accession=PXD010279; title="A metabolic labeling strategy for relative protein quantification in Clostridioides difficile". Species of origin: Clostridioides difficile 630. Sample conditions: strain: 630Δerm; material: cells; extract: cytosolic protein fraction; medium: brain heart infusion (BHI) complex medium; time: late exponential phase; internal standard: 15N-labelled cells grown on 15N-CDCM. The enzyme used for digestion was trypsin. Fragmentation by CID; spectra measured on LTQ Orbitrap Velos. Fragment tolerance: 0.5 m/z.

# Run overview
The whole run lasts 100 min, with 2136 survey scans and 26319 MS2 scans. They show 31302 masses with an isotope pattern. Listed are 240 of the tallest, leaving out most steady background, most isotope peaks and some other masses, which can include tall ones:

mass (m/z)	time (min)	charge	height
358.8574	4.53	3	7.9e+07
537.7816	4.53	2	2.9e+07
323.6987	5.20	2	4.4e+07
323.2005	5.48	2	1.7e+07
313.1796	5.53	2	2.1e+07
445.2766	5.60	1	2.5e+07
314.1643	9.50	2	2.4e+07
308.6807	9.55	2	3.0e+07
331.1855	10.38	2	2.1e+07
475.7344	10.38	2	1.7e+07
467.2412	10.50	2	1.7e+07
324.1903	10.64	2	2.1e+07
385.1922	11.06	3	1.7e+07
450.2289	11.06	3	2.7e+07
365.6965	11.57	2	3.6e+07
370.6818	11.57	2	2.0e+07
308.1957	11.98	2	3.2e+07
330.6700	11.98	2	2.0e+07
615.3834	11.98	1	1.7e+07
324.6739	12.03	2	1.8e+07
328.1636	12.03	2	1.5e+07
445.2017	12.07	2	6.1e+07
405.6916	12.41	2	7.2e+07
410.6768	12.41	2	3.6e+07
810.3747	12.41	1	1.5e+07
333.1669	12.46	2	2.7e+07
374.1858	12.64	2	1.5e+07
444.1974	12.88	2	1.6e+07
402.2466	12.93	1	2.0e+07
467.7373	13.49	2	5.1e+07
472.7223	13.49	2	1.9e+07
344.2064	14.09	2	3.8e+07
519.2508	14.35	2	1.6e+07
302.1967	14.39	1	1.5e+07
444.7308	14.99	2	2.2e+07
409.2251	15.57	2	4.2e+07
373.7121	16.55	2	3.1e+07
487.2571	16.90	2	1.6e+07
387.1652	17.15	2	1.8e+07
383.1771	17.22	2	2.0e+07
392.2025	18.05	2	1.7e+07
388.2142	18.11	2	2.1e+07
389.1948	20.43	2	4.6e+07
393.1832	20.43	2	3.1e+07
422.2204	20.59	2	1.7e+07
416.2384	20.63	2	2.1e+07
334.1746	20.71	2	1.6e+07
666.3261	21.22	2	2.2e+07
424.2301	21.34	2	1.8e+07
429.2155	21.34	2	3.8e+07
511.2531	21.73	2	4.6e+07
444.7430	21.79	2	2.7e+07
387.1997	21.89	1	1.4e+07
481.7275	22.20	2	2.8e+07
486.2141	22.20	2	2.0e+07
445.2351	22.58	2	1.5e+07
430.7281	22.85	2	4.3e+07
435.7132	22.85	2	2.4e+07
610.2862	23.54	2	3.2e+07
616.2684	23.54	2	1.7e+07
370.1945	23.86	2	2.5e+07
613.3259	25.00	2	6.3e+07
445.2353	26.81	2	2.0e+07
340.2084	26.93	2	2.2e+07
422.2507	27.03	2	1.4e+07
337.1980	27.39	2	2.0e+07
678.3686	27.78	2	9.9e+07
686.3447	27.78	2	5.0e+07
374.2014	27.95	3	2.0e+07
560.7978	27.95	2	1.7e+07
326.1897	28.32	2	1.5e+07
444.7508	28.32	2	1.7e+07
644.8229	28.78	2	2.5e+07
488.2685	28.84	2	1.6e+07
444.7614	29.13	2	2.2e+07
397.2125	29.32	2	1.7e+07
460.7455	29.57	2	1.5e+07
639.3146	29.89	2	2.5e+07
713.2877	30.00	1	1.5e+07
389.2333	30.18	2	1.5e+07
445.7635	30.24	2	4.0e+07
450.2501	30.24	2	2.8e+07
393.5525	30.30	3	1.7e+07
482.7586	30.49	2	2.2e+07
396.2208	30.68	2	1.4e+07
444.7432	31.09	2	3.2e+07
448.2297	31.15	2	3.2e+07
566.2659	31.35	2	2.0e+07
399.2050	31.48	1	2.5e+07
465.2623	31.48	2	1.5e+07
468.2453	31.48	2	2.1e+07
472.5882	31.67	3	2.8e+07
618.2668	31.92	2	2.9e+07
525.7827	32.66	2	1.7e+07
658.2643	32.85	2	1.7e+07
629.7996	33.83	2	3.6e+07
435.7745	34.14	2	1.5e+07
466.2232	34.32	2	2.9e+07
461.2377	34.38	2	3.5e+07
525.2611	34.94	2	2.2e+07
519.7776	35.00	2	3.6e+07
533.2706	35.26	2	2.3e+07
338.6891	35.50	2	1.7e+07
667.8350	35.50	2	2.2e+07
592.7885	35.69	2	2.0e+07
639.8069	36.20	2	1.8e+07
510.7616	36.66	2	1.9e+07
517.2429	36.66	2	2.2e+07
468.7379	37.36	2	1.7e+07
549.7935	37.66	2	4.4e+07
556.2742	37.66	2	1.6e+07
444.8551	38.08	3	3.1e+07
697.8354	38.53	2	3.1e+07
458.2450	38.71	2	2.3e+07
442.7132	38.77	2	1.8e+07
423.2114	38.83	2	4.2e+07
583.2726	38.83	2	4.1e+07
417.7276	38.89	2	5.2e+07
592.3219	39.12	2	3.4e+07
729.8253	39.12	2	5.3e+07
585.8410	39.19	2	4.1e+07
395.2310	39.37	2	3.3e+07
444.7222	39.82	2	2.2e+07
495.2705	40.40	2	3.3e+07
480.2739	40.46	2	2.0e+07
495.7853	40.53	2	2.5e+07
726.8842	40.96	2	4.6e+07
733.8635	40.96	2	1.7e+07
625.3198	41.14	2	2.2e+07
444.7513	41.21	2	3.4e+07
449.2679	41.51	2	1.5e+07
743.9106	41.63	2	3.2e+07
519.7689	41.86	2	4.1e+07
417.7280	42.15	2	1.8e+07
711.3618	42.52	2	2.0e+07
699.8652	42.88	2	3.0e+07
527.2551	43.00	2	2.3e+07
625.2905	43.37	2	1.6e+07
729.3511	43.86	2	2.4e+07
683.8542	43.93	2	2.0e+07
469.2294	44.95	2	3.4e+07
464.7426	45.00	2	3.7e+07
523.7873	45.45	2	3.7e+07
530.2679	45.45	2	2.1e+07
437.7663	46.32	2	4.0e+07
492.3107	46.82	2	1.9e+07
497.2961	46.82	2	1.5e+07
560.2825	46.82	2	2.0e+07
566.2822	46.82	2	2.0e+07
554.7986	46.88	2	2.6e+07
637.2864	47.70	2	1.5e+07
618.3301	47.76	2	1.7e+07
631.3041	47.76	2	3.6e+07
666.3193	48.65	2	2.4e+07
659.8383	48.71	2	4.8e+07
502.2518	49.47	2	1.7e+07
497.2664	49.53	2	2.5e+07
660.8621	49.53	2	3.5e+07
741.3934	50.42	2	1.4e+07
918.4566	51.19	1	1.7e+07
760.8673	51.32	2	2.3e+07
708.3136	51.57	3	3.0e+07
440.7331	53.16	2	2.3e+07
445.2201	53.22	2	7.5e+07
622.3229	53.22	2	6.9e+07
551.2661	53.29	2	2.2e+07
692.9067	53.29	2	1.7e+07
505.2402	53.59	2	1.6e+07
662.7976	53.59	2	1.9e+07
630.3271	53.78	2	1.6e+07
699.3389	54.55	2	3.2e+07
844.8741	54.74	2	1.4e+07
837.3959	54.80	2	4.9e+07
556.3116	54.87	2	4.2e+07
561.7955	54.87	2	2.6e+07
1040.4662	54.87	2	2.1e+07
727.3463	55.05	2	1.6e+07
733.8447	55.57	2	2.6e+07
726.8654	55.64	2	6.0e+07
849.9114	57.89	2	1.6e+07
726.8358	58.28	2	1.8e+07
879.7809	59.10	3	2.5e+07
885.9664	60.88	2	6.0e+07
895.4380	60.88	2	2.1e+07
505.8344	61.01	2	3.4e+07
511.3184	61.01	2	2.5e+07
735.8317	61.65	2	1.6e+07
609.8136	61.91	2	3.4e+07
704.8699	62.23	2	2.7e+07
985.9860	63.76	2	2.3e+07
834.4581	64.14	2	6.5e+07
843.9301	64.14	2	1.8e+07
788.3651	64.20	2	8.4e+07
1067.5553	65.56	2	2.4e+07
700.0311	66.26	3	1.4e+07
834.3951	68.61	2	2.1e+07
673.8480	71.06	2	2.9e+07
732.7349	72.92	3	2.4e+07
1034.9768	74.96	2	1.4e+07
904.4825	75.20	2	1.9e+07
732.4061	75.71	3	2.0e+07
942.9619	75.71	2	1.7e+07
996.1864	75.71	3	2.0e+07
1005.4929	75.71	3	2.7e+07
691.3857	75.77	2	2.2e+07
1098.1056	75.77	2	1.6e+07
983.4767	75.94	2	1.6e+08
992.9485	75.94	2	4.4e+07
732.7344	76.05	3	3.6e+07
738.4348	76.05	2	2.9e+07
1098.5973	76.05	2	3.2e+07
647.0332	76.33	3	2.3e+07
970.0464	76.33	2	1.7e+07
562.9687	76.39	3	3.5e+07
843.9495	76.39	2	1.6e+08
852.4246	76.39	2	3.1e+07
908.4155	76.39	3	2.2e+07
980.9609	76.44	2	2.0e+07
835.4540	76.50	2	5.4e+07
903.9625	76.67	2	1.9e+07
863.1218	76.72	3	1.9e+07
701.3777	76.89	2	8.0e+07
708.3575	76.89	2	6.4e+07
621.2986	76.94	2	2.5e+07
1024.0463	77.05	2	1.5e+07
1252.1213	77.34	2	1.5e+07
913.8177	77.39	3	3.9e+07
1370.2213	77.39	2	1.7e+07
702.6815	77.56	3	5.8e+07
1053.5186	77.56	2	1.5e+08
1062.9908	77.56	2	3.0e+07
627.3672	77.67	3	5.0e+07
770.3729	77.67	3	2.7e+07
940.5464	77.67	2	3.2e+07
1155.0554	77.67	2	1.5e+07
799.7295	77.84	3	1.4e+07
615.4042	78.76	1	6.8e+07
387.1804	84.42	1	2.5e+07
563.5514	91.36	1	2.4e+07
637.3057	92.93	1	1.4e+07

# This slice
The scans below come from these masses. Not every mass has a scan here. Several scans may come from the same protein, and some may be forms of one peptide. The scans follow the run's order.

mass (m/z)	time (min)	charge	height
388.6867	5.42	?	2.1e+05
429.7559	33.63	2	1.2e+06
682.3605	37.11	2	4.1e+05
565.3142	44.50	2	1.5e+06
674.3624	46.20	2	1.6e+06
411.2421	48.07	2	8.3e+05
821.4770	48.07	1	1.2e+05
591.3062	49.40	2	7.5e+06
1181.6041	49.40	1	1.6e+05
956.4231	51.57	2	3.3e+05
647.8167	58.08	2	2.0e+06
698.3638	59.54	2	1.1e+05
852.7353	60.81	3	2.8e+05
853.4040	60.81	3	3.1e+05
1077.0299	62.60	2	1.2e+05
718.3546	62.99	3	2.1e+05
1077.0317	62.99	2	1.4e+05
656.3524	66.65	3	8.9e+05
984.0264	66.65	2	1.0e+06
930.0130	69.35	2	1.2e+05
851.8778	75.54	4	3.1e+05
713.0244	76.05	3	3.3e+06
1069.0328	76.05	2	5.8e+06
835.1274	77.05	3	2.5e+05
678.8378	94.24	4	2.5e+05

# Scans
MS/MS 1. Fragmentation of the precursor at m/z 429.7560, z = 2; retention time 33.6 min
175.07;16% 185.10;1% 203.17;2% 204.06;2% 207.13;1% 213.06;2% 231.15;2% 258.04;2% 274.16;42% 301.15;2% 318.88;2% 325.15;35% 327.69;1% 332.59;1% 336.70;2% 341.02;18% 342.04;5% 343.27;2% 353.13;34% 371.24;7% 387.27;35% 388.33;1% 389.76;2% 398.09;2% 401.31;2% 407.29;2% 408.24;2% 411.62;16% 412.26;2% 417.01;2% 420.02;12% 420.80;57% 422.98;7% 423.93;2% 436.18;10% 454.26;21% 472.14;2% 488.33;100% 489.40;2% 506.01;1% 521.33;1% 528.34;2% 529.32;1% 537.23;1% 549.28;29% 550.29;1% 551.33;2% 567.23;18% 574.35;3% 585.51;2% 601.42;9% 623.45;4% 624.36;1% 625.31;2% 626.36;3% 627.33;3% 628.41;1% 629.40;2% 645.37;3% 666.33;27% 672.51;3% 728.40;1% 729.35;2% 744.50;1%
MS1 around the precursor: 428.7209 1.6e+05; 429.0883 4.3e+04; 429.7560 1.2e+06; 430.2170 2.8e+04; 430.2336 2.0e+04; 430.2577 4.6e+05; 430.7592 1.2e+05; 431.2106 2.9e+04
Proposed peptide: EGAITIVR
Confidence: near certain
Explained peaks:
175.07 y1
274.16 y2
387.27 y3
488.33 y4
601.42 y5
672.51 y6
258.04 b3
371.24 b4
472.14 b5
353.13 b4-H2O
454.26 b5-H2O
567.23 b6-H2O
666.33 b7-H2O
420.80 prec-H2O++
388.33 y3 isotope
489.40 y4 isotope

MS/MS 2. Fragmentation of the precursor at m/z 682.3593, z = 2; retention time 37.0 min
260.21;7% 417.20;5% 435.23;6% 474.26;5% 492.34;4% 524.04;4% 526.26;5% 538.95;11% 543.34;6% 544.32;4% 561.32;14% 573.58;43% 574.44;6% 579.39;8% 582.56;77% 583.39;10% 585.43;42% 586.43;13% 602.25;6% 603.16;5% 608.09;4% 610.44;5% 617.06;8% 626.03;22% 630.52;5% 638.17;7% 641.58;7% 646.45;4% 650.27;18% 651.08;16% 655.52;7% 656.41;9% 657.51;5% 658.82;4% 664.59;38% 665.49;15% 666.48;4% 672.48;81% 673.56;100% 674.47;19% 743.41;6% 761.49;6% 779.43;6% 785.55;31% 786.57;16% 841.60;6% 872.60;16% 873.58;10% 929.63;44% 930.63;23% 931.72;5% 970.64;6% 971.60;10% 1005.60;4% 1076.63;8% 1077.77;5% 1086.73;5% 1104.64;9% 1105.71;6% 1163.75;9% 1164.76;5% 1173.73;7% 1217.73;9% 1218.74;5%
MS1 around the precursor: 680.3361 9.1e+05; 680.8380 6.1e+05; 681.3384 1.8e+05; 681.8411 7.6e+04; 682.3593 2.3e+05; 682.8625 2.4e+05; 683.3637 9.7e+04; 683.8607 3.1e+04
Proposed peptide: ISSM[+15.9949]GSISPEVIK
Confidence: near certain
Explained peaks:
585.43 y5
672.48 y6
785.55 y7
872.60 y8
929.63 y9
538.95 y10++
1163.75 y11
582.56 y11++
626.03 y12++
435.23 b4
492.34 b5
579.39 b6
779.43 b8
1005.60 b10
1104.64 b11
1217.73 b12
655.52 y6-NH3
573.58 y11-H2O++
617.06 y12-H2O++
417.20 b4-H2O
474.26 b5-H2O
561.32 b6-H2O
761.49 b8-H2O
1086.73 b11-H2O
673.56 prec-H2O++
586.43 y5 isotope
786.57 y7 isotope
873.58 y8 isotope
930.63 y9 isotope
1105.71 b11 isotope
1164.76 y11 isotope
1218.74 b12 isotope

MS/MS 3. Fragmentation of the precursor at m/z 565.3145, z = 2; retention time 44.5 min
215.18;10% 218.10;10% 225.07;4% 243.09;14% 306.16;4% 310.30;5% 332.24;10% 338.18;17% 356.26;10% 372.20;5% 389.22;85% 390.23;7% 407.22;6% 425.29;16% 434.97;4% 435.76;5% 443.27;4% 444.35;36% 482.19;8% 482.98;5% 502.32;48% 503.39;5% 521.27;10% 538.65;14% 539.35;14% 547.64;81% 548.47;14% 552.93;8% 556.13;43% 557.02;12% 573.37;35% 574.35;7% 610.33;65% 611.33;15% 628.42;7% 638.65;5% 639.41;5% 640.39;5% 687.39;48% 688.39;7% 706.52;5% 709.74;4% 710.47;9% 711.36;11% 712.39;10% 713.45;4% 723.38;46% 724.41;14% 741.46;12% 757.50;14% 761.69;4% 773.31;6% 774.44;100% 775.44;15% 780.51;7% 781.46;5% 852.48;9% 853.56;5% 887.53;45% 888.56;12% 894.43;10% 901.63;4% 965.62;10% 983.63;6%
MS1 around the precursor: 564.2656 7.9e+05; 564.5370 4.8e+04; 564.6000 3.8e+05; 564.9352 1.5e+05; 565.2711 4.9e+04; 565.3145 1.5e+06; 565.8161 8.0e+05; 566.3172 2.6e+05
Proposed peptide: ELLSNALGNAK
Confidence: near certain
Explained peaks:
218.10 y2
332.24 y3
389.22 y4
502.32 y5
573.37 y6
687.39 y7
774.44 y8
887.53 y9
444.35 y9++
243.09 b2
356.26 b3
443.27 b4
628.42 b6
741.46 b7
372.20 y4-NH3
757.50 y8-NH3
225.07 b2-H2O
338.18 b3-H2O
425.29 b4-H2O
539.35 b5-H2O
610.33 b6-H2O
723.38 b7-H2O
780.51 b8-H2O
894.43 b9-H2O
965.62 b10-H2O
215.18 a2
556.13 prec-H2O++
390.23 y4 isotope
503.39 y5 isotope
574.35 y6 isotope
688.39 y7 isotope
775.44 y8 isotope
888.56 y9 isotope

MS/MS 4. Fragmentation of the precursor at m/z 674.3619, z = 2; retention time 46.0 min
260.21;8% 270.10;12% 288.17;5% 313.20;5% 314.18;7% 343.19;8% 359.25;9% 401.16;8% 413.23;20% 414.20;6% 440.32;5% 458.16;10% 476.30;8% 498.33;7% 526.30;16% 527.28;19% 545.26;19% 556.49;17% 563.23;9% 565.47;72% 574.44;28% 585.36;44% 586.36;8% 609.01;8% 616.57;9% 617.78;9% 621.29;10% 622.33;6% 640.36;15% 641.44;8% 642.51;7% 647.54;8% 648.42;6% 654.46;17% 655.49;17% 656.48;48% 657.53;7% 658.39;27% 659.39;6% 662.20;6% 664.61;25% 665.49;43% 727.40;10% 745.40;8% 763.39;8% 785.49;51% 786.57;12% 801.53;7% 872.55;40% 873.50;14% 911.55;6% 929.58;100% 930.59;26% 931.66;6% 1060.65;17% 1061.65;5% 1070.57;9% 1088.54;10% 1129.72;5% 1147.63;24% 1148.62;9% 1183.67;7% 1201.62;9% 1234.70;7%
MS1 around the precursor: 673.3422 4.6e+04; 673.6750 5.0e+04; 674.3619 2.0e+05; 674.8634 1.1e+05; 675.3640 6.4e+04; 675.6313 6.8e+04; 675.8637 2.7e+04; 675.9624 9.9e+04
Against scan 2, the neutral mass is about 15.99 Da lighter. The peaks in common include scan 2's y5, y7, y8 and y9. Moved by the same mass: that scan's b5 to 476.30, b6 to 563.23, b8 to 763.39, b11 to 1088.54, b12 to 1201.62.
Proposed peptide: ISSMGSISPEVIK
Confidence: near certain
Explained peaks:
359.25 y3
585.36 y5
785.49 y7
872.55 y8
929.58 y9
1060.65 y10
1147.63 y11
574.44 y11++
1234.70 y12
617.78 y12++
288.17 b3
476.30 b5
563.23 b6
763.39 b8
1088.54 b11
1201.62 b12
654.46 y6-H2O
911.55 y9-H2O
1129.72 y11-H2O
565.47 y11-H2O++
609.01 y12-H2O++
270.10 b3-H2O
401.16 b4-H2O
458.16 b5-H2O
545.26 b6-H2O
658.39 b7-H2O
745.40 b8-H2O
1070.57 b11-H2O
1183.67 b12-H2O
665.49 prec-H2O++
586.36 y5 isotope
659.39 b7-H2O isotope
786.57 y7 isotope
873.50 y8 isotope
930.59 y9 isotope
1061.65 y10 isotope
1148.62 y11 isotope

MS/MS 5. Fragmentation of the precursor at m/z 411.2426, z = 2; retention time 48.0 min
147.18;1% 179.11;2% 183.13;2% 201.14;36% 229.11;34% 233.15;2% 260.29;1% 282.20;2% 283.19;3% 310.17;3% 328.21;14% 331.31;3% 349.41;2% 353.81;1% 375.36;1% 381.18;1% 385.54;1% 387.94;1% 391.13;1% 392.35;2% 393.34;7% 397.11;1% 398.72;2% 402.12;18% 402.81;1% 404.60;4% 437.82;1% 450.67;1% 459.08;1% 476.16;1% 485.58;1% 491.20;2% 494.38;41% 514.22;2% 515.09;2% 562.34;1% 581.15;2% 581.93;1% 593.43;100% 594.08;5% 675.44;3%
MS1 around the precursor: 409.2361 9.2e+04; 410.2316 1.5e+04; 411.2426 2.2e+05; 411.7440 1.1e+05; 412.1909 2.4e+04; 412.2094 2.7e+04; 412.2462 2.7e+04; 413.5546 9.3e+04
Proposed peptide: DLVYALK
Confidence: near certain
Explained peaks:
331.31 y3
494.38 y4
593.43 y5
229.11 b2
328.21 b3
675.44 b6
310.17 b3-H2O
201.14 a2
402.12 prec-H2O++

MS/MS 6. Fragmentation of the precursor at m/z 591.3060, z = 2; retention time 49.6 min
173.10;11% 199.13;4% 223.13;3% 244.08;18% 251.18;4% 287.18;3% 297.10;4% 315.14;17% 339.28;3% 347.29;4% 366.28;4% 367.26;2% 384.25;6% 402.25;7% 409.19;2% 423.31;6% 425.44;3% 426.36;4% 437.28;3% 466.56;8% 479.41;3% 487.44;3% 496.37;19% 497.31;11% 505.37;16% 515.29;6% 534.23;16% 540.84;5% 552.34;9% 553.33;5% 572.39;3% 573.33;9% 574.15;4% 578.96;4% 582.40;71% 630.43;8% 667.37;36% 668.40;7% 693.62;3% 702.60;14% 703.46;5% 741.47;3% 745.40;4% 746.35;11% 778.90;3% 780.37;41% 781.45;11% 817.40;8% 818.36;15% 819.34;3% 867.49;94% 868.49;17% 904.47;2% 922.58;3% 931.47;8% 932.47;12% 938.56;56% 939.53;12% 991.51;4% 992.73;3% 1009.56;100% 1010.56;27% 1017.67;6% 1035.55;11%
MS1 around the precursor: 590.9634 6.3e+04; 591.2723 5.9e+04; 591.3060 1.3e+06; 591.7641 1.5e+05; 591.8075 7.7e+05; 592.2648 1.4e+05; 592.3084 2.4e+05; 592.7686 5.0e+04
Proposed peptide: TAAASIDEYLK
Confidence: near certain
Explained peaks:
423.31 y3
552.34 y4
667.37 y5
780.37 y6
867.49 y7
938.56 y8
1009.56 y9
505.37 y9++
540.84 y10++
173.10 b2
244.08 b3
315.14 b4
402.25 b5
515.29 b6
630.43 b7
922.58 b9
1035.55 b10
534.23 y4-H2O
991.51 y9-H2O
496.37 y9-H2O++
297.10 b4-H2O
384.25 b5-H2O
741.47 b8-H2O
904.47 b9-H2O
287.18 a4
582.40 prec-H2O++
668.40 y5 isotope
781.45 y6 isotope
868.49 y7 isotope
939.53 y8 isotope
1010.56 y9 isotope

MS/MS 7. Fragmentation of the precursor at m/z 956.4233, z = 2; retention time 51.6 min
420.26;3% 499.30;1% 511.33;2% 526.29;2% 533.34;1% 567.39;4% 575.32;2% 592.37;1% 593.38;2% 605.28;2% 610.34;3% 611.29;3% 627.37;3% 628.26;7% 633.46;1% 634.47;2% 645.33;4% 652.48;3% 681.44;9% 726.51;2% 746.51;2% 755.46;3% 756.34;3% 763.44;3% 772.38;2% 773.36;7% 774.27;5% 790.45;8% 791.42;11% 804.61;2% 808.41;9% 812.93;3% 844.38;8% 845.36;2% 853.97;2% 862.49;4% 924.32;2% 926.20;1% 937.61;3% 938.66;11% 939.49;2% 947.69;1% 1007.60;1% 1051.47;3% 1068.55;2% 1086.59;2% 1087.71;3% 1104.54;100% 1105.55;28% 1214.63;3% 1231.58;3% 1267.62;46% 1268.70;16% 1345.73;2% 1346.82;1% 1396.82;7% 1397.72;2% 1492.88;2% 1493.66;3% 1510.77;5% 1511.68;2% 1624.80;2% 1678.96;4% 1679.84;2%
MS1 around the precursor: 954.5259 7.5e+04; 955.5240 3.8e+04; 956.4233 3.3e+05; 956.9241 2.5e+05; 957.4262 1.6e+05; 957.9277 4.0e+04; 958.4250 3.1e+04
Proposed peptide: TSVNNEYPYYNFGESK
Confidence: near certain
Explained peaks:
420.26 y4
567.39 y5
681.44 y6
844.38 y7
1104.54 y9
1267.62 y10
1396.82 y11
1510.77 y12
1624.80 y13
812.93 y13++
862.49 y14++
645.33 b6
808.41 b7
1068.55 b9
1231.58 b10
1345.73 b11
1493.66 y12-NH3
499.30 b5-NH3
627.37 b6-H2O
628.26 b6-NH3
790.45 b7-H2O
791.42 b7-NH3
1051.47 b9-NH3
1214.63 b10-NH3
845.36 y7 isotope
1105.55 y9 isotope
1268.70 y10 isotope
1346.82 b11 isotope
1397.72 y11 isotope
1511.68 y12 isotope

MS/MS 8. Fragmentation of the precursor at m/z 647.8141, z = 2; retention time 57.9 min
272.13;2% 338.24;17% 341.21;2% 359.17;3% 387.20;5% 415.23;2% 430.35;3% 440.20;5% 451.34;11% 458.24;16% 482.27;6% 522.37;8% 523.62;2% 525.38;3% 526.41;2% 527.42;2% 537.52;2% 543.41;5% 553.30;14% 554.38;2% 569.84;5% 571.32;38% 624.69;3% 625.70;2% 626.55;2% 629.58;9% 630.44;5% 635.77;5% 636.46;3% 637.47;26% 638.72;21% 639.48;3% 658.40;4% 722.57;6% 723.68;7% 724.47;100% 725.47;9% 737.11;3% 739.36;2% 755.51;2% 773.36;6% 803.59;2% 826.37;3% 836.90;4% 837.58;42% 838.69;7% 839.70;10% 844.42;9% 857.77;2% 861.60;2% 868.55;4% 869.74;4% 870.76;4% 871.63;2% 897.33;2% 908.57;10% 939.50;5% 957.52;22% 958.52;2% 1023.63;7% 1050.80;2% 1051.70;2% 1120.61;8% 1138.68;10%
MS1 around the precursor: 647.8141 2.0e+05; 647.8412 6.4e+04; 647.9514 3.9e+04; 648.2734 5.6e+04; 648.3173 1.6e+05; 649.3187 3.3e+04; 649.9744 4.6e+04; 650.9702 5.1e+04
Proposed peptide: GVDDAISDAIYR
Confidence: near certain
Explained peaks:
338.24 y2
451.34 y3
522.37 y4
637.47 y5
724.47 y6
837.58 y7
908.57 y8
1023.63 y9
1138.68 y10
569.84 y10++
387.20 b4
458.24 b5
571.32 b6
658.40 b7
773.36 b8
844.42 b9
957.52 b10
1120.61 b11
440.20 b5-H2O
553.30 b6-H2O
755.51 b8-H2O
826.37 b9-H2O
939.50 b10-H2O
359.17 a4
430.35 a5
638.72 prec-H2O++
554.38 b6-H2O isotope
725.47 y6 isotope
838.69 y7 isotope
958.52 b10 isotope

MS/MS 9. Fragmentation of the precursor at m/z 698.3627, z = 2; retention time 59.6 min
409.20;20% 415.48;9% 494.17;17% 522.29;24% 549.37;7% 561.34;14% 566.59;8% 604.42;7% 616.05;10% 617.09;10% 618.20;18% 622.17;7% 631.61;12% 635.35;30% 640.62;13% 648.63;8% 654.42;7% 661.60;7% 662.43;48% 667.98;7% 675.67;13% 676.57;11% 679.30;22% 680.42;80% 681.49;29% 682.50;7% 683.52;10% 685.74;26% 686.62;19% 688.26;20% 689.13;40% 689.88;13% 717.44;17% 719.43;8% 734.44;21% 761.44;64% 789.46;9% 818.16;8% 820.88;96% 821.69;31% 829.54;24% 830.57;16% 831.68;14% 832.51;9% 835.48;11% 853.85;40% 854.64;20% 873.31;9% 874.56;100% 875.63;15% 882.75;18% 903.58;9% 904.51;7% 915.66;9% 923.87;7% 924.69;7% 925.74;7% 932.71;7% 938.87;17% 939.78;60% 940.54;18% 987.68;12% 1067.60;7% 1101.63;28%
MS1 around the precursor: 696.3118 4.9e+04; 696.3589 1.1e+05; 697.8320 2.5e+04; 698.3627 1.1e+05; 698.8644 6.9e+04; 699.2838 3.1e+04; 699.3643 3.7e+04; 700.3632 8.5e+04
Proposed peptide: MYNILVTDGIEK
Confidence: near certain
Explained peaks:
561.34 y5
662.43 y6
761.44 y7
874.56 y8
987.68 y9
1101.63 y10
409.20 b3
522.29 b4
635.35 b5
734.44 b6
835.48 b7
717.44 b6-NH3
689.13 prec-H2O++
875.63 y8 isotope

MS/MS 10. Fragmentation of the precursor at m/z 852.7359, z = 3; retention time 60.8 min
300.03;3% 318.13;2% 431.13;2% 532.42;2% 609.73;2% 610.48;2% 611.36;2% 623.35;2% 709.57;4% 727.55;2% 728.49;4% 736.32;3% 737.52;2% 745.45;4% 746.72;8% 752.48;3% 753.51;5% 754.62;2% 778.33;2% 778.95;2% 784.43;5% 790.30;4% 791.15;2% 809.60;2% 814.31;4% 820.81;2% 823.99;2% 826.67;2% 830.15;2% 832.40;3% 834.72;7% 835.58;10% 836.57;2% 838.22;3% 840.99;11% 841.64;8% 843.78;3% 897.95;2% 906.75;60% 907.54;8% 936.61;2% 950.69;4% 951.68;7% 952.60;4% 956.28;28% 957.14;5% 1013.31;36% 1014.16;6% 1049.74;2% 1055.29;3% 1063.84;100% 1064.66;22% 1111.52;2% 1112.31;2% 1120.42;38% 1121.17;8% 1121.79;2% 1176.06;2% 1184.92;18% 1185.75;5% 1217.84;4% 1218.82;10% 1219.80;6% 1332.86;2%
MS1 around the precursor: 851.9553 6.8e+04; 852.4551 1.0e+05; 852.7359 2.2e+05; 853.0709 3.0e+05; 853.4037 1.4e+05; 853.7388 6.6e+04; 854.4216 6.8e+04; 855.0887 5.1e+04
Proposed peptide: STEITNVNAFDLSDISESDKNEK
Confidence: very likely
Explained peaks:
906.75 y16++
956.28 y17++
1013.31 y18++
1063.84 y19++
709.57 y19+++
1120.42 y20++
1184.92 y21++
318.13 b3
532.42 b5
832.40 y7-NH3
300.03 b3-H2O
728.49 b7-NH3

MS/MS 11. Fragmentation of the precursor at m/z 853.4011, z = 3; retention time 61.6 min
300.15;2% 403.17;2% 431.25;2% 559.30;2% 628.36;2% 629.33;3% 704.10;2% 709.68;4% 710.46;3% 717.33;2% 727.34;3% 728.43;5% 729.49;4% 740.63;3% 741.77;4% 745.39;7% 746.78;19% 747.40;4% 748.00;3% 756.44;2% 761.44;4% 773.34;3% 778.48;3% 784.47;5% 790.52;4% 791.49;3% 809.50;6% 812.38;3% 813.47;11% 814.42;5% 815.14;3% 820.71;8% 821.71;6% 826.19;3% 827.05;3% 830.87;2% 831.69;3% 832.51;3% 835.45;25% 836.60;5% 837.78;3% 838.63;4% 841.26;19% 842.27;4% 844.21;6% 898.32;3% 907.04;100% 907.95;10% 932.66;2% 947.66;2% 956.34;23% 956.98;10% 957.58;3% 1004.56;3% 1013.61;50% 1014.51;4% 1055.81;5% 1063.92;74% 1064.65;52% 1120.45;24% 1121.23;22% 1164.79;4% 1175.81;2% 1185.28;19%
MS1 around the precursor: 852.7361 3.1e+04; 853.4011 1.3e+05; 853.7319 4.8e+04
Proposed peptide: STEITNVNAFDLSDISESDKN[+0.9840]EK isolated at M+1
Confidence: likely
Also possible: STEITNVN[+0.9840]AFDLSDISESDKNEK isolated at M+1 - long shot
Explained peaks, taking the likeliest candidate:
907.04 y16++
956.34 y17++
1013.61 y18++
1063.92 y19++
1120.45 y20++
1185.28 y21++
431.25 b4
745.39 b7
300.15 b3-H2O
628.36 b6-H2O
727.34 b7-H2O

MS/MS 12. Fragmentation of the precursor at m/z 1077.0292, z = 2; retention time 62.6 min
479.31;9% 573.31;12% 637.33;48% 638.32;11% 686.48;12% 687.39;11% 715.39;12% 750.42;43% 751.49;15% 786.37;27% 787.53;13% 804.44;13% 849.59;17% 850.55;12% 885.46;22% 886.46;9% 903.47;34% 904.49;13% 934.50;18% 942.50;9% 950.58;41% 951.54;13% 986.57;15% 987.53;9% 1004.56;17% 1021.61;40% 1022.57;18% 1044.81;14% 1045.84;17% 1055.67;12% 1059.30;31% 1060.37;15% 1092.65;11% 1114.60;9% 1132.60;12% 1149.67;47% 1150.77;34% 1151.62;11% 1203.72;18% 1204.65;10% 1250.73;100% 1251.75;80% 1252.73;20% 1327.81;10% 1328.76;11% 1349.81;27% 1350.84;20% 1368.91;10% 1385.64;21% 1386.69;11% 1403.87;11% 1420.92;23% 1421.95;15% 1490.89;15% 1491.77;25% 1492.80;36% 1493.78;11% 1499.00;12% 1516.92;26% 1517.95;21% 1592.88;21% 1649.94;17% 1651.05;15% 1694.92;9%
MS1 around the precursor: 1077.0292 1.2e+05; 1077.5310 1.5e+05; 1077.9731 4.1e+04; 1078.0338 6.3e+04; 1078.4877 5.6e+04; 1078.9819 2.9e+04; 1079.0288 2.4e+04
Proposed peptide: EGVFAGGDAVTGAATVISAM[+15.9949]GAGK
Confidence: near certain
Explained peaks:
479.31 y5
637.33 y7
750.42 y8
849.59 y9
950.58 y10
1021.61 y11
1092.65 y12
1149.67 y13
1250.73 y14
1349.81 y15
1420.92 y16
1592.88 y18
1649.94 y19
934.50 y21++
804.44 b9
903.47 b10
1004.56 b11
1132.60 b13
1203.72 b14
1516.92 b17
715.39 b8-H2O
786.37 b9-H2O
885.46 b10-H2O
986.57 b11-H2O
1114.60 b13-H2O
1403.87 b16 or y16-NH3
638.32 y7 isotope
751.49 y8 isotope
787.53 b9-H2O isotope
850.55 y9 isotope
886.46 b10-H2O isotope
904.49 b10 isotope
951.54 y10 isotope
987.53 b11-H2O isotope
1022.57 y11 isotope
1150.77 y13 isotope
1204.65 b14 isotope
1251.75 y14 isotope
1350.84 y15 isotope
1421.95 y16 isotope
1517.95 b17 isotope
1651.05 y19 isotope

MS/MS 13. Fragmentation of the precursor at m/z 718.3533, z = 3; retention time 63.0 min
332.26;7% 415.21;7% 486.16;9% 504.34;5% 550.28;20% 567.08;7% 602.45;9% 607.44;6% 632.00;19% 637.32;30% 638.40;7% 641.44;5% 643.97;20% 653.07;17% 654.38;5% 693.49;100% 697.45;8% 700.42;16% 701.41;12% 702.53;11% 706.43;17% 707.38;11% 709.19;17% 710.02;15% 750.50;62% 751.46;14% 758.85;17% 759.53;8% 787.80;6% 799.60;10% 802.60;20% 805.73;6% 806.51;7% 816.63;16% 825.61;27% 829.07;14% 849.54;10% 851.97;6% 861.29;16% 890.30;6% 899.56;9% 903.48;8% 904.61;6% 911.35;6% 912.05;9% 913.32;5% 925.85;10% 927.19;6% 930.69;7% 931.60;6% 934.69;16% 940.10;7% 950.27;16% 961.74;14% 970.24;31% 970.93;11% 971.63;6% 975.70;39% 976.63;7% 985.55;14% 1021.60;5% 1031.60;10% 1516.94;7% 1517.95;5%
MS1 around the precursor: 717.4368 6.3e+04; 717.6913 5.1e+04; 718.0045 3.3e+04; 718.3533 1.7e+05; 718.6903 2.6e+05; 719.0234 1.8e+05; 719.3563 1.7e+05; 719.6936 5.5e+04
Same neutral mass as scan 12, at another charge and at about the same time. The peaks in common include scan 12's b10, b17, y7, y8, y9, y10, y11 and y21++.
Proposed peptide: EGVFAGGDAVTGAATVISAM[+15.9949]GAGK
Confidence: very likely
Explained peaks:
332.26 y4
550.28 y6
637.32 y7
750.50 y8
849.54 y9
950.27 y10
1021.60 y11
825.61 y19++
861.29 y20++
934.69 y21++
504.34 b5
903.48 b10
602.45 b14++
653.07 b15++
1516.94 b17
758.85 b17++
802.60 b18++
911.35 b20++
940.10 b21++
975.70 b22++
816.63 y19-H2O++
851.97 y20-H2O++
415.21 b4-H2O
486.16 b5-H2O
643.97 b15-H2O++
693.49 b16-H2O++
829.07 b19-H2O++
638.40 y7 isotope
751.46 y8 isotope
904.61 b10 isotope
1517.95 b17 isotope

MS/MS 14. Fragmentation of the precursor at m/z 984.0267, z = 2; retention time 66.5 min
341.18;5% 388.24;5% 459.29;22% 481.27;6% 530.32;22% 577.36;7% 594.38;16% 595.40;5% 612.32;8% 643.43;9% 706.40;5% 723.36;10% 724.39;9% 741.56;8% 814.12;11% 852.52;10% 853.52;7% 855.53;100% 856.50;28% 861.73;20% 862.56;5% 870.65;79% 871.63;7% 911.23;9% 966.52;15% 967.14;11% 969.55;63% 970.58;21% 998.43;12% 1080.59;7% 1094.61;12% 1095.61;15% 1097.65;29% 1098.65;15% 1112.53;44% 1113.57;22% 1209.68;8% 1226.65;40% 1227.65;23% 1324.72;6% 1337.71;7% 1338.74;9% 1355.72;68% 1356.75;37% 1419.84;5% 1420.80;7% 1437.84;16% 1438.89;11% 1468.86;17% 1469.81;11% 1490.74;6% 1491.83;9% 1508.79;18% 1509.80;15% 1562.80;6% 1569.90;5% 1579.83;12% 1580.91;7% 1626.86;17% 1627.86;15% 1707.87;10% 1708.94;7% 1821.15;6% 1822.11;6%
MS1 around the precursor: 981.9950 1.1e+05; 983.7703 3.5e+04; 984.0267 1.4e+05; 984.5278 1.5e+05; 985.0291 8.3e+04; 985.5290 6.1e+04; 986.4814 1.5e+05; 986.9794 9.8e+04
Proposed peptide: NILGTIEEQNPDLAAQIK
Confidence: near certain
Explained peaks:
388.24 y3
459.29 y4
530.32 y5
643.43 y6
855.53 y8
969.55 y9
1097.65 y10
1226.65 y11
1355.72 y12
1468.86 y13
1569.90 y14
1626.86 y15
814.12 y15++
870.65 y16++
341.18 b3
612.32 b6
998.43 b9
1112.53 b10
1209.68 b11
1324.72 b12
1437.84 b13
1508.79 b14
1579.83 b15
1707.87 b16
1821.15 b17
1080.59 y10-NH3
1337.71 y12-H2O
1338.74 y12-NH3
861.73 y16-H2O++
481.27 b5-H2O
594.38 b6-H2O
723.36 b7-H2O
852.52 b8-H2O
1094.61 b10-H2O
1095.61 b10-NH3
1419.84 b13-H2O
1420.80 b13-NH3
1490.74 b14-H2O
1491.83 b14-NH3
1562.80 b15-NH3
856.50 y8 isotope
970.58 y9 isotope
1098.65 y10 isotope
1113.57 b10 isotope
1227.65 y11 isotope
1356.75 y12 isotope
1438.89 b13 isotope
1469.81 y13 isotope
1509.80 b14 isotope
1580.91 b15 isotope
1627.86 y15 isotope
1708.94 b16 isotope
1822.11 b17 isotope

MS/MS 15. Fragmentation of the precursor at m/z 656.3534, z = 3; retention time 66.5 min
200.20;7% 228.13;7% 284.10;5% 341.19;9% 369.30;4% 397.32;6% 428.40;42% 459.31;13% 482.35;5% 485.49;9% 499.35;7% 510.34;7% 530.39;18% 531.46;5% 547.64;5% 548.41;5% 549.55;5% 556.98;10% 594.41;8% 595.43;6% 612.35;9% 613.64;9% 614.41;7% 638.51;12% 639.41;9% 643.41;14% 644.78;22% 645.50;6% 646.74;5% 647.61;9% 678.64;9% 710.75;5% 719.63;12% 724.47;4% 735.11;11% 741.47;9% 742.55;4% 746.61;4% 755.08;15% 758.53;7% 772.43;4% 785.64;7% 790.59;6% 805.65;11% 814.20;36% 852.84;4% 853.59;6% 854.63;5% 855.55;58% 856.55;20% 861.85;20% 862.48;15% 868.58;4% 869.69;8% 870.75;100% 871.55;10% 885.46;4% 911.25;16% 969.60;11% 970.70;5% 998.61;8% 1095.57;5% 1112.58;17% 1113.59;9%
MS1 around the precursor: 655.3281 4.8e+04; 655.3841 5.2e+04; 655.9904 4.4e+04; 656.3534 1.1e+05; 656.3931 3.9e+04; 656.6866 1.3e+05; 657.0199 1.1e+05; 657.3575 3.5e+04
The same neutral mass as scan 14, at another charge and at about the same time. Recurring here: that scan's b10, y4, y5, y6, y8, y9, y15++ and y16++.
Proposed peptide: NILGTIEEQNPDLAAQIK
Confidence: near certain
Explained peaks:
459.31 y4
530.39 y5
643.41 y6
758.53 y7
855.55 y8
428.40 y8++
969.60 y9
485.49 y9++
678.64 y12++
735.11 y13++
785.64 y14++
814.20 y15++
870.75 y16++
228.13 b2
341.19 b3
499.35 b5
612.35 b6
741.47 b7
998.61 b9
1112.58 b10
556.98 b10++
719.63 b13++
755.08 b14++
790.59 b15++
911.25 b17++
482.35 b5-NH3
594.41 b6-H2O
724.47 b7-NH3
1095.57 b10-NH3
200.20 a2
531.46 y5 isotope
742.55 b7 isotope
856.55 y8 isotope
970.70 y9 isotope
1113.59 b10 isotope

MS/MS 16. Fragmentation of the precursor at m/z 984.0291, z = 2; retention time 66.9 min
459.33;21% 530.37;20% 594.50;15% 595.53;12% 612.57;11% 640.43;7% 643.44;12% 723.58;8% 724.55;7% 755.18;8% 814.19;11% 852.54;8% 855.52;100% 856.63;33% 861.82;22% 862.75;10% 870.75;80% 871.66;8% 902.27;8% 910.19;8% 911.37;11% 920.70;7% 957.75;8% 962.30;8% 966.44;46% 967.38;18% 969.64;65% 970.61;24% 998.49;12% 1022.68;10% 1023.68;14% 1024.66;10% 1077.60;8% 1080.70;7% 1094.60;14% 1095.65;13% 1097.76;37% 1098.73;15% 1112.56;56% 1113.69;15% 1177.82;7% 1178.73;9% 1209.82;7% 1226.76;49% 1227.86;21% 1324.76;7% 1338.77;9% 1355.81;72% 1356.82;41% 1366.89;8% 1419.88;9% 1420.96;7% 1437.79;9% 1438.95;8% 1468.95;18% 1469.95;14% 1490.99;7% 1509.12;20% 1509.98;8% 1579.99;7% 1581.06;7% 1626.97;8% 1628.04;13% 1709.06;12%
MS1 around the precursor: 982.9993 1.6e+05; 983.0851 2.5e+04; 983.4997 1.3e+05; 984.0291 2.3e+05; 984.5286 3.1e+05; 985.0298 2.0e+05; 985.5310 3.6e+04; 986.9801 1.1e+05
Same precursor as scan 14 and at about the same time. Recurring here: that scan's y8, y9, y10, y11, y12, y13, y15 and y15++.
Proposed peptide: NILGTIEEQNPDLAAQIK
Confidence: near certain
Explained peaks:
459.33 y4
530.37 y5
643.44 y6
855.52 y8
969.64 y9
1097.76 y10
1226.76 y11
1355.81 y12
1468.95 y13
1626.97 y15
814.19 y15++
612.57 b6
998.49 b9
1112.56 b10
1324.76 b12
1437.79 b13
1509.12 b14
1579.99 b15
1080.70 y10-NH3
1338.77 y12-NH3
594.50 b6-H2O
723.58 b7-H2O
852.54 b8-H2O
1094.60 b10-H2O
1419.88 b13-H2O
1490.99 b14-H2O
870.75 y16++ or b8
856.63 y8 isotope
970.61 y9 isotope
1098.73 y10 isotope
1113.69 b10 isotope
1227.86 y11 isotope
1356.82 y12 isotope
1420.96 b13-H2O isotope
1438.95 b13 isotope
1469.95 y13 isotope
1509.98 b14 isotope
1581.06 b15 isotope

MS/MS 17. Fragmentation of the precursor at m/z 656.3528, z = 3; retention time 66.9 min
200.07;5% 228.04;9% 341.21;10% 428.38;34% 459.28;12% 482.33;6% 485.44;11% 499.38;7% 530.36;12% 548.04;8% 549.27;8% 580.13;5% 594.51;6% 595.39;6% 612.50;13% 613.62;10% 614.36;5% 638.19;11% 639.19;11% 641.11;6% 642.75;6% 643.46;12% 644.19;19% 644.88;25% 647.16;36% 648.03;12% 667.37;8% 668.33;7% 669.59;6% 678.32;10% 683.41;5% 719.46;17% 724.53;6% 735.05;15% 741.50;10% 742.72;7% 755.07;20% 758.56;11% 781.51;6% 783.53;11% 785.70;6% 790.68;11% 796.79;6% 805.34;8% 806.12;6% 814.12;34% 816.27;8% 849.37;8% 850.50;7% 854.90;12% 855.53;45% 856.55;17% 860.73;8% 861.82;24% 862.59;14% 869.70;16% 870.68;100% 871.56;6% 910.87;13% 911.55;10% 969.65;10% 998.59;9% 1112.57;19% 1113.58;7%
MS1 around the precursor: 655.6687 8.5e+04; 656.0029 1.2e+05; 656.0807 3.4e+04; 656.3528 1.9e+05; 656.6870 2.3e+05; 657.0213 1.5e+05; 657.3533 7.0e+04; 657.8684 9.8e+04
The same precursor as scan 15 and at about the same time. Recurring here: that scan's y8++, y9, y9++, y12++, y13++, y14++, y15++ and y16++.
Proposed peptide: NILGTIEEQNPDLAAQIK
Confidence: near certain
Explained peaks:
459.28 y4
530.36 y5
643.46 y6
758.56 y7
855.53 y8
428.38 y8++
969.65 y9
485.44 y9++
678.32 y12++
735.05 y13++
785.70 y14++
814.12 y15++
870.68 y16++
228.04 b2
341.21 b3
499.38 b5
612.50 b6
741.50 b7
998.59 b9
1112.57 b10
719.46 b13++
755.07 b14++
790.68 b15++
854.90 b16++
910.87 b17++
482.33 b5-NH3
595.39 b6-NH3
548.04 b10-H2O++
781.51 b15-H2O++
856.55 y8 isotope
1113.58 b10 isotope

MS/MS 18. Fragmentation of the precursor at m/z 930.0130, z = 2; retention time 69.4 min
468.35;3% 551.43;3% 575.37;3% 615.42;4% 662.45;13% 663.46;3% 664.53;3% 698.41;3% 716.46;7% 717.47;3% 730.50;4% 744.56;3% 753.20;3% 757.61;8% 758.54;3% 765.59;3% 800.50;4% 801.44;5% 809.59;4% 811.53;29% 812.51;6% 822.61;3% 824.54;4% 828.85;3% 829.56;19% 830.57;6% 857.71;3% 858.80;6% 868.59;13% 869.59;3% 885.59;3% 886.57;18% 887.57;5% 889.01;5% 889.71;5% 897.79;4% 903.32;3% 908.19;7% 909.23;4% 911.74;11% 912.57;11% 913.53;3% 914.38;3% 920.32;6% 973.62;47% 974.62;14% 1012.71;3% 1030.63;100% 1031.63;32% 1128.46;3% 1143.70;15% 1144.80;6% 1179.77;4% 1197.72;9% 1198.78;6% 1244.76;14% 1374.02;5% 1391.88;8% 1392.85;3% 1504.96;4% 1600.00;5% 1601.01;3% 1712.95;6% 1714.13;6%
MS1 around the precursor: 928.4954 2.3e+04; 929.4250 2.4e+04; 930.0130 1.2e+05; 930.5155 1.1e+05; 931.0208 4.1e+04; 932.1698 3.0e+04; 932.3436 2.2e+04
Proposed peptide: AAVLLM[+15.9949]TLGPDVSSDIIK
Confidence: near certain
Explained peaks:
575.37 y5
662.45 y6
973.62 y9
1030.63 y10
1143.70 y11
1244.76 y12
1391.88 y13
1504.96 y14
809.59 y15++
468.35 b5
615.42 b6
716.46 b7
829.56 b8
886.57 b9
1197.72 b12
1712.95 b17
698.41 b7-H2O
811.53 b8-H2O
868.59 b9-H2O
1179.77 b12-H2O
663.46 y6 isotope
717.47 b7 isotope
830.57 b8 isotope
869.59 b9-H2O isotope
887.57 b9 isotope
974.62 y9 isotope
1031.63 y10 isotope
1144.80 y11 isotope
1198.78 b12 isotope
1392.85 y13 isotope
1714.13 b17 isotope

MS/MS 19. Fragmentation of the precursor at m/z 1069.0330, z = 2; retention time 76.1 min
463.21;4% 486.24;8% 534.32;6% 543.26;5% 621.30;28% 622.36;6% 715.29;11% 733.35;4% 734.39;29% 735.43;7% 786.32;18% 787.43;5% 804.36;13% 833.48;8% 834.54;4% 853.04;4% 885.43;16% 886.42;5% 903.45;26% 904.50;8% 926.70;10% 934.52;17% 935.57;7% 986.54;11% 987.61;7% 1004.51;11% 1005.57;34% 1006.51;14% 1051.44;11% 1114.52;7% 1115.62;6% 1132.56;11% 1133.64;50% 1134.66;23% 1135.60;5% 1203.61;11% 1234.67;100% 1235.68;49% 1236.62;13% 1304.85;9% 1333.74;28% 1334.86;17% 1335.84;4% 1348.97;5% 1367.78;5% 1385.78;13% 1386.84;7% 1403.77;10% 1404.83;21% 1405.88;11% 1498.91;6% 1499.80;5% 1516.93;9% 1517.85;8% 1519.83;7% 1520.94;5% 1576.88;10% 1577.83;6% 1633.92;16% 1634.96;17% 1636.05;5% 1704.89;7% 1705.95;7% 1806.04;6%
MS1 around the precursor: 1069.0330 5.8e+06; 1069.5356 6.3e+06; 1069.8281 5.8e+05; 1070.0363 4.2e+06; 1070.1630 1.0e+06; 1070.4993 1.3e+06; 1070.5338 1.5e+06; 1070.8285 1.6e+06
Against scan 13, this peptide measures about 15.99 Da lighter. Shared peaks include that scan's b10 and b17. Shifted by that mass: that scan's y6 to 534.32, y7 to 621.30, y8 to 734.39, y9 to 833.48, y10 to 934.52.
Proposed peptide: EGVFAGGDAVTGAATVISAMGAGK
Confidence: near certain
Explained peaks:
463.21 y5
534.32 y6
621.30 y7
734.39 y8
833.48 y9
934.52 y10
1005.57 y11
1133.64 y13
1234.67 y14
1333.74 y15
1404.83 y16
1519.83 y17
1576.88 y18
1633.92 y19
1704.89 y20
853.04 y20++
926.70 y21++
733.35 b8
804.36 b9
903.45 b10
1004.51 b11
1132.56 b13
1203.61 b14
1403.77 b16
1516.93 b17
1806.04 b20
486.24 b5-H2O
543.26 b6-H2O
715.29 b8-H2O
786.32 b9-H2O
885.43 b10-H2O
986.54 b11-H2O
1114.52 b13-H2O
1385.78 b16-H2O
1498.91 b17-H2O
622.36 y7 isotope
735.43 y8 isotope
787.43 b9-H2O isotope
834.54 y9 isotope
904.50 b10 isotope
935.57 y10 isotope
1006.51 y11 isotope
1134.66 y13 isotope
1235.68 y14 isotope
1334.86 y15 isotope
1405.88 y16 isotope
1517.85 b17 isotope
1520.94 y17 isotope
1577.83 y18 isotope
1634.96 y19 isotope
1705.95 y20 isotope

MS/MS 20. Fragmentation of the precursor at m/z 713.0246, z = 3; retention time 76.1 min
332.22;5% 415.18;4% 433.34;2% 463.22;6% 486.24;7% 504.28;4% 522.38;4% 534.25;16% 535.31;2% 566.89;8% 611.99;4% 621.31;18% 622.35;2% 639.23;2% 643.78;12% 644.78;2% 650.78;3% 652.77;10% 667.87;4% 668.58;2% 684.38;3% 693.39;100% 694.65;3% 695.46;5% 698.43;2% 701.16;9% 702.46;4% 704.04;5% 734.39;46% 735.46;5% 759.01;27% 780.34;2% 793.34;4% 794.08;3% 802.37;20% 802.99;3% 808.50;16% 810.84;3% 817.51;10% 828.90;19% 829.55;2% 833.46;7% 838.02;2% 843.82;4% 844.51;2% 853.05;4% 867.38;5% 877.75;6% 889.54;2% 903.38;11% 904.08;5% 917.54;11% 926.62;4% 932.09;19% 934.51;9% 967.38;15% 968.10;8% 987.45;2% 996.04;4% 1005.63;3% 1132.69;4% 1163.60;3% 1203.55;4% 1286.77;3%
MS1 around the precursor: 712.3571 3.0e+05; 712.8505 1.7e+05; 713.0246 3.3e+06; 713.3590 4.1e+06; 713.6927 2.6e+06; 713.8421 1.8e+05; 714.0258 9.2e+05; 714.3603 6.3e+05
Same neutral mass as scan 19, at another charge and at about the same time. The peaks in common include that scan's y6, y7, y8, y9, y10, y11, y20++ and y21++.
Proposed peptide: EGVFAGGDAVTGAATVISAMGAGK
Confidence: near certain
Explained peaks:
332.22 y4
463.22 y5
534.25 y6
621.31 y7
734.39 y8
833.46 y9
934.51 y10
1005.63 y11
817.51 y19++
853.05 y20++
926.62 y21++
433.34 b4
504.28 b5
903.38 b10
566.89 b13++
1203.55 b14
652.77 b15++
702.46 b16++
759.01 b17++
802.37 b18++
838.02 b19++
932.09 b21++
808.50 y19-H2O++
415.18 b4-H2O
486.24 b5-H2O
643.78 b15-H2O++
693.39 b16-H2O++
828.90 b19-H2O++
917.54 y21-H2O++ or y10-NH3
535.31 y6 isotope
622.35 y7 isotope
735.46 y8 isotope

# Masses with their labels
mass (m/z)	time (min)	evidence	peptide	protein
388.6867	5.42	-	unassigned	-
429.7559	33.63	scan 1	EGAITIVR	fliG
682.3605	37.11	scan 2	ISSM[+15.9949]GSISPEVIK	fliG
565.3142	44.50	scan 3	ELLSNALGNAK	fliG
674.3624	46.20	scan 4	ISSMGSISPEVIK	fliG
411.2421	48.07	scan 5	DLVYALK	fliG
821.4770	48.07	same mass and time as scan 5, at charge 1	DLVYALK	fliG
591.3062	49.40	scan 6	TAAASIDEYLK	aspB1
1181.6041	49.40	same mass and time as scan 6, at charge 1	TAAASIDEYLK	aspB1
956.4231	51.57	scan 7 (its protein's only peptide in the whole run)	TSVNNEYPYYNFGESK	Conjugative transposon protein tn1549-like, CTn5-Orf25 (Q187I0) (rests on one peptide)
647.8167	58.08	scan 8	GVDDAISDAIYR	fliG
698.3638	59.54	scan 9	MYNILVTDGIEK	serA
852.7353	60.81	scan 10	STEITNVNAFDLSDISESDKNEK	fliG
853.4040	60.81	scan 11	STEITNVNAFDLSDISESDKN[+0.9840]EK isolated at M+1 (uncertain)	fliG
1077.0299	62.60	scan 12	EGVFAGGDAVTGAATVISAM[+15.9949]GAGK	aspB1
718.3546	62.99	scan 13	EGVFAGGDAVTGAATVISAM[+15.9949]GAGK	aspB1
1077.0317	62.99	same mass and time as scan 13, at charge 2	EGVFAGGDAVTGAATVISAM[+15.9949]GAGK	aspB1
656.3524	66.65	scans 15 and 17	NILGTIEEQNPDLAAQIK	fliG
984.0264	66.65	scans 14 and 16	NILGTIEEQNPDLAAQIK	fliG
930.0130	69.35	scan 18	AAVLLM[+15.9949]TLGPDVSSDIIK	fliG
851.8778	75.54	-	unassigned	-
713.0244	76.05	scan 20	EGVFAGGDAVTGAATVISAMGAGK	aspB1
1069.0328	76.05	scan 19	EGVFAGGDAVTGAATVISAMGAGK	aspB1
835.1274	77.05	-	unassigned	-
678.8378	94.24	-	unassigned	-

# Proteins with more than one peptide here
- Scans 1, 2, 3, 4, 5, 8, 10, 11, 14, 15, 16, 17 and 18: 8 peptides of Flagellar motor switch protein FliG (fliG, Q18CZ0). These scans cover residues 2-24, 33-50, 102-112, 183-195, 236-253, 281-299 and 341-348 of its 356 residues.
- Scans 6, 12, 13, 19 and 20: 2 peptides of Glutamate synthase (aspB1, Q18C58). These scans cover residues 425-459 of its 464 residues.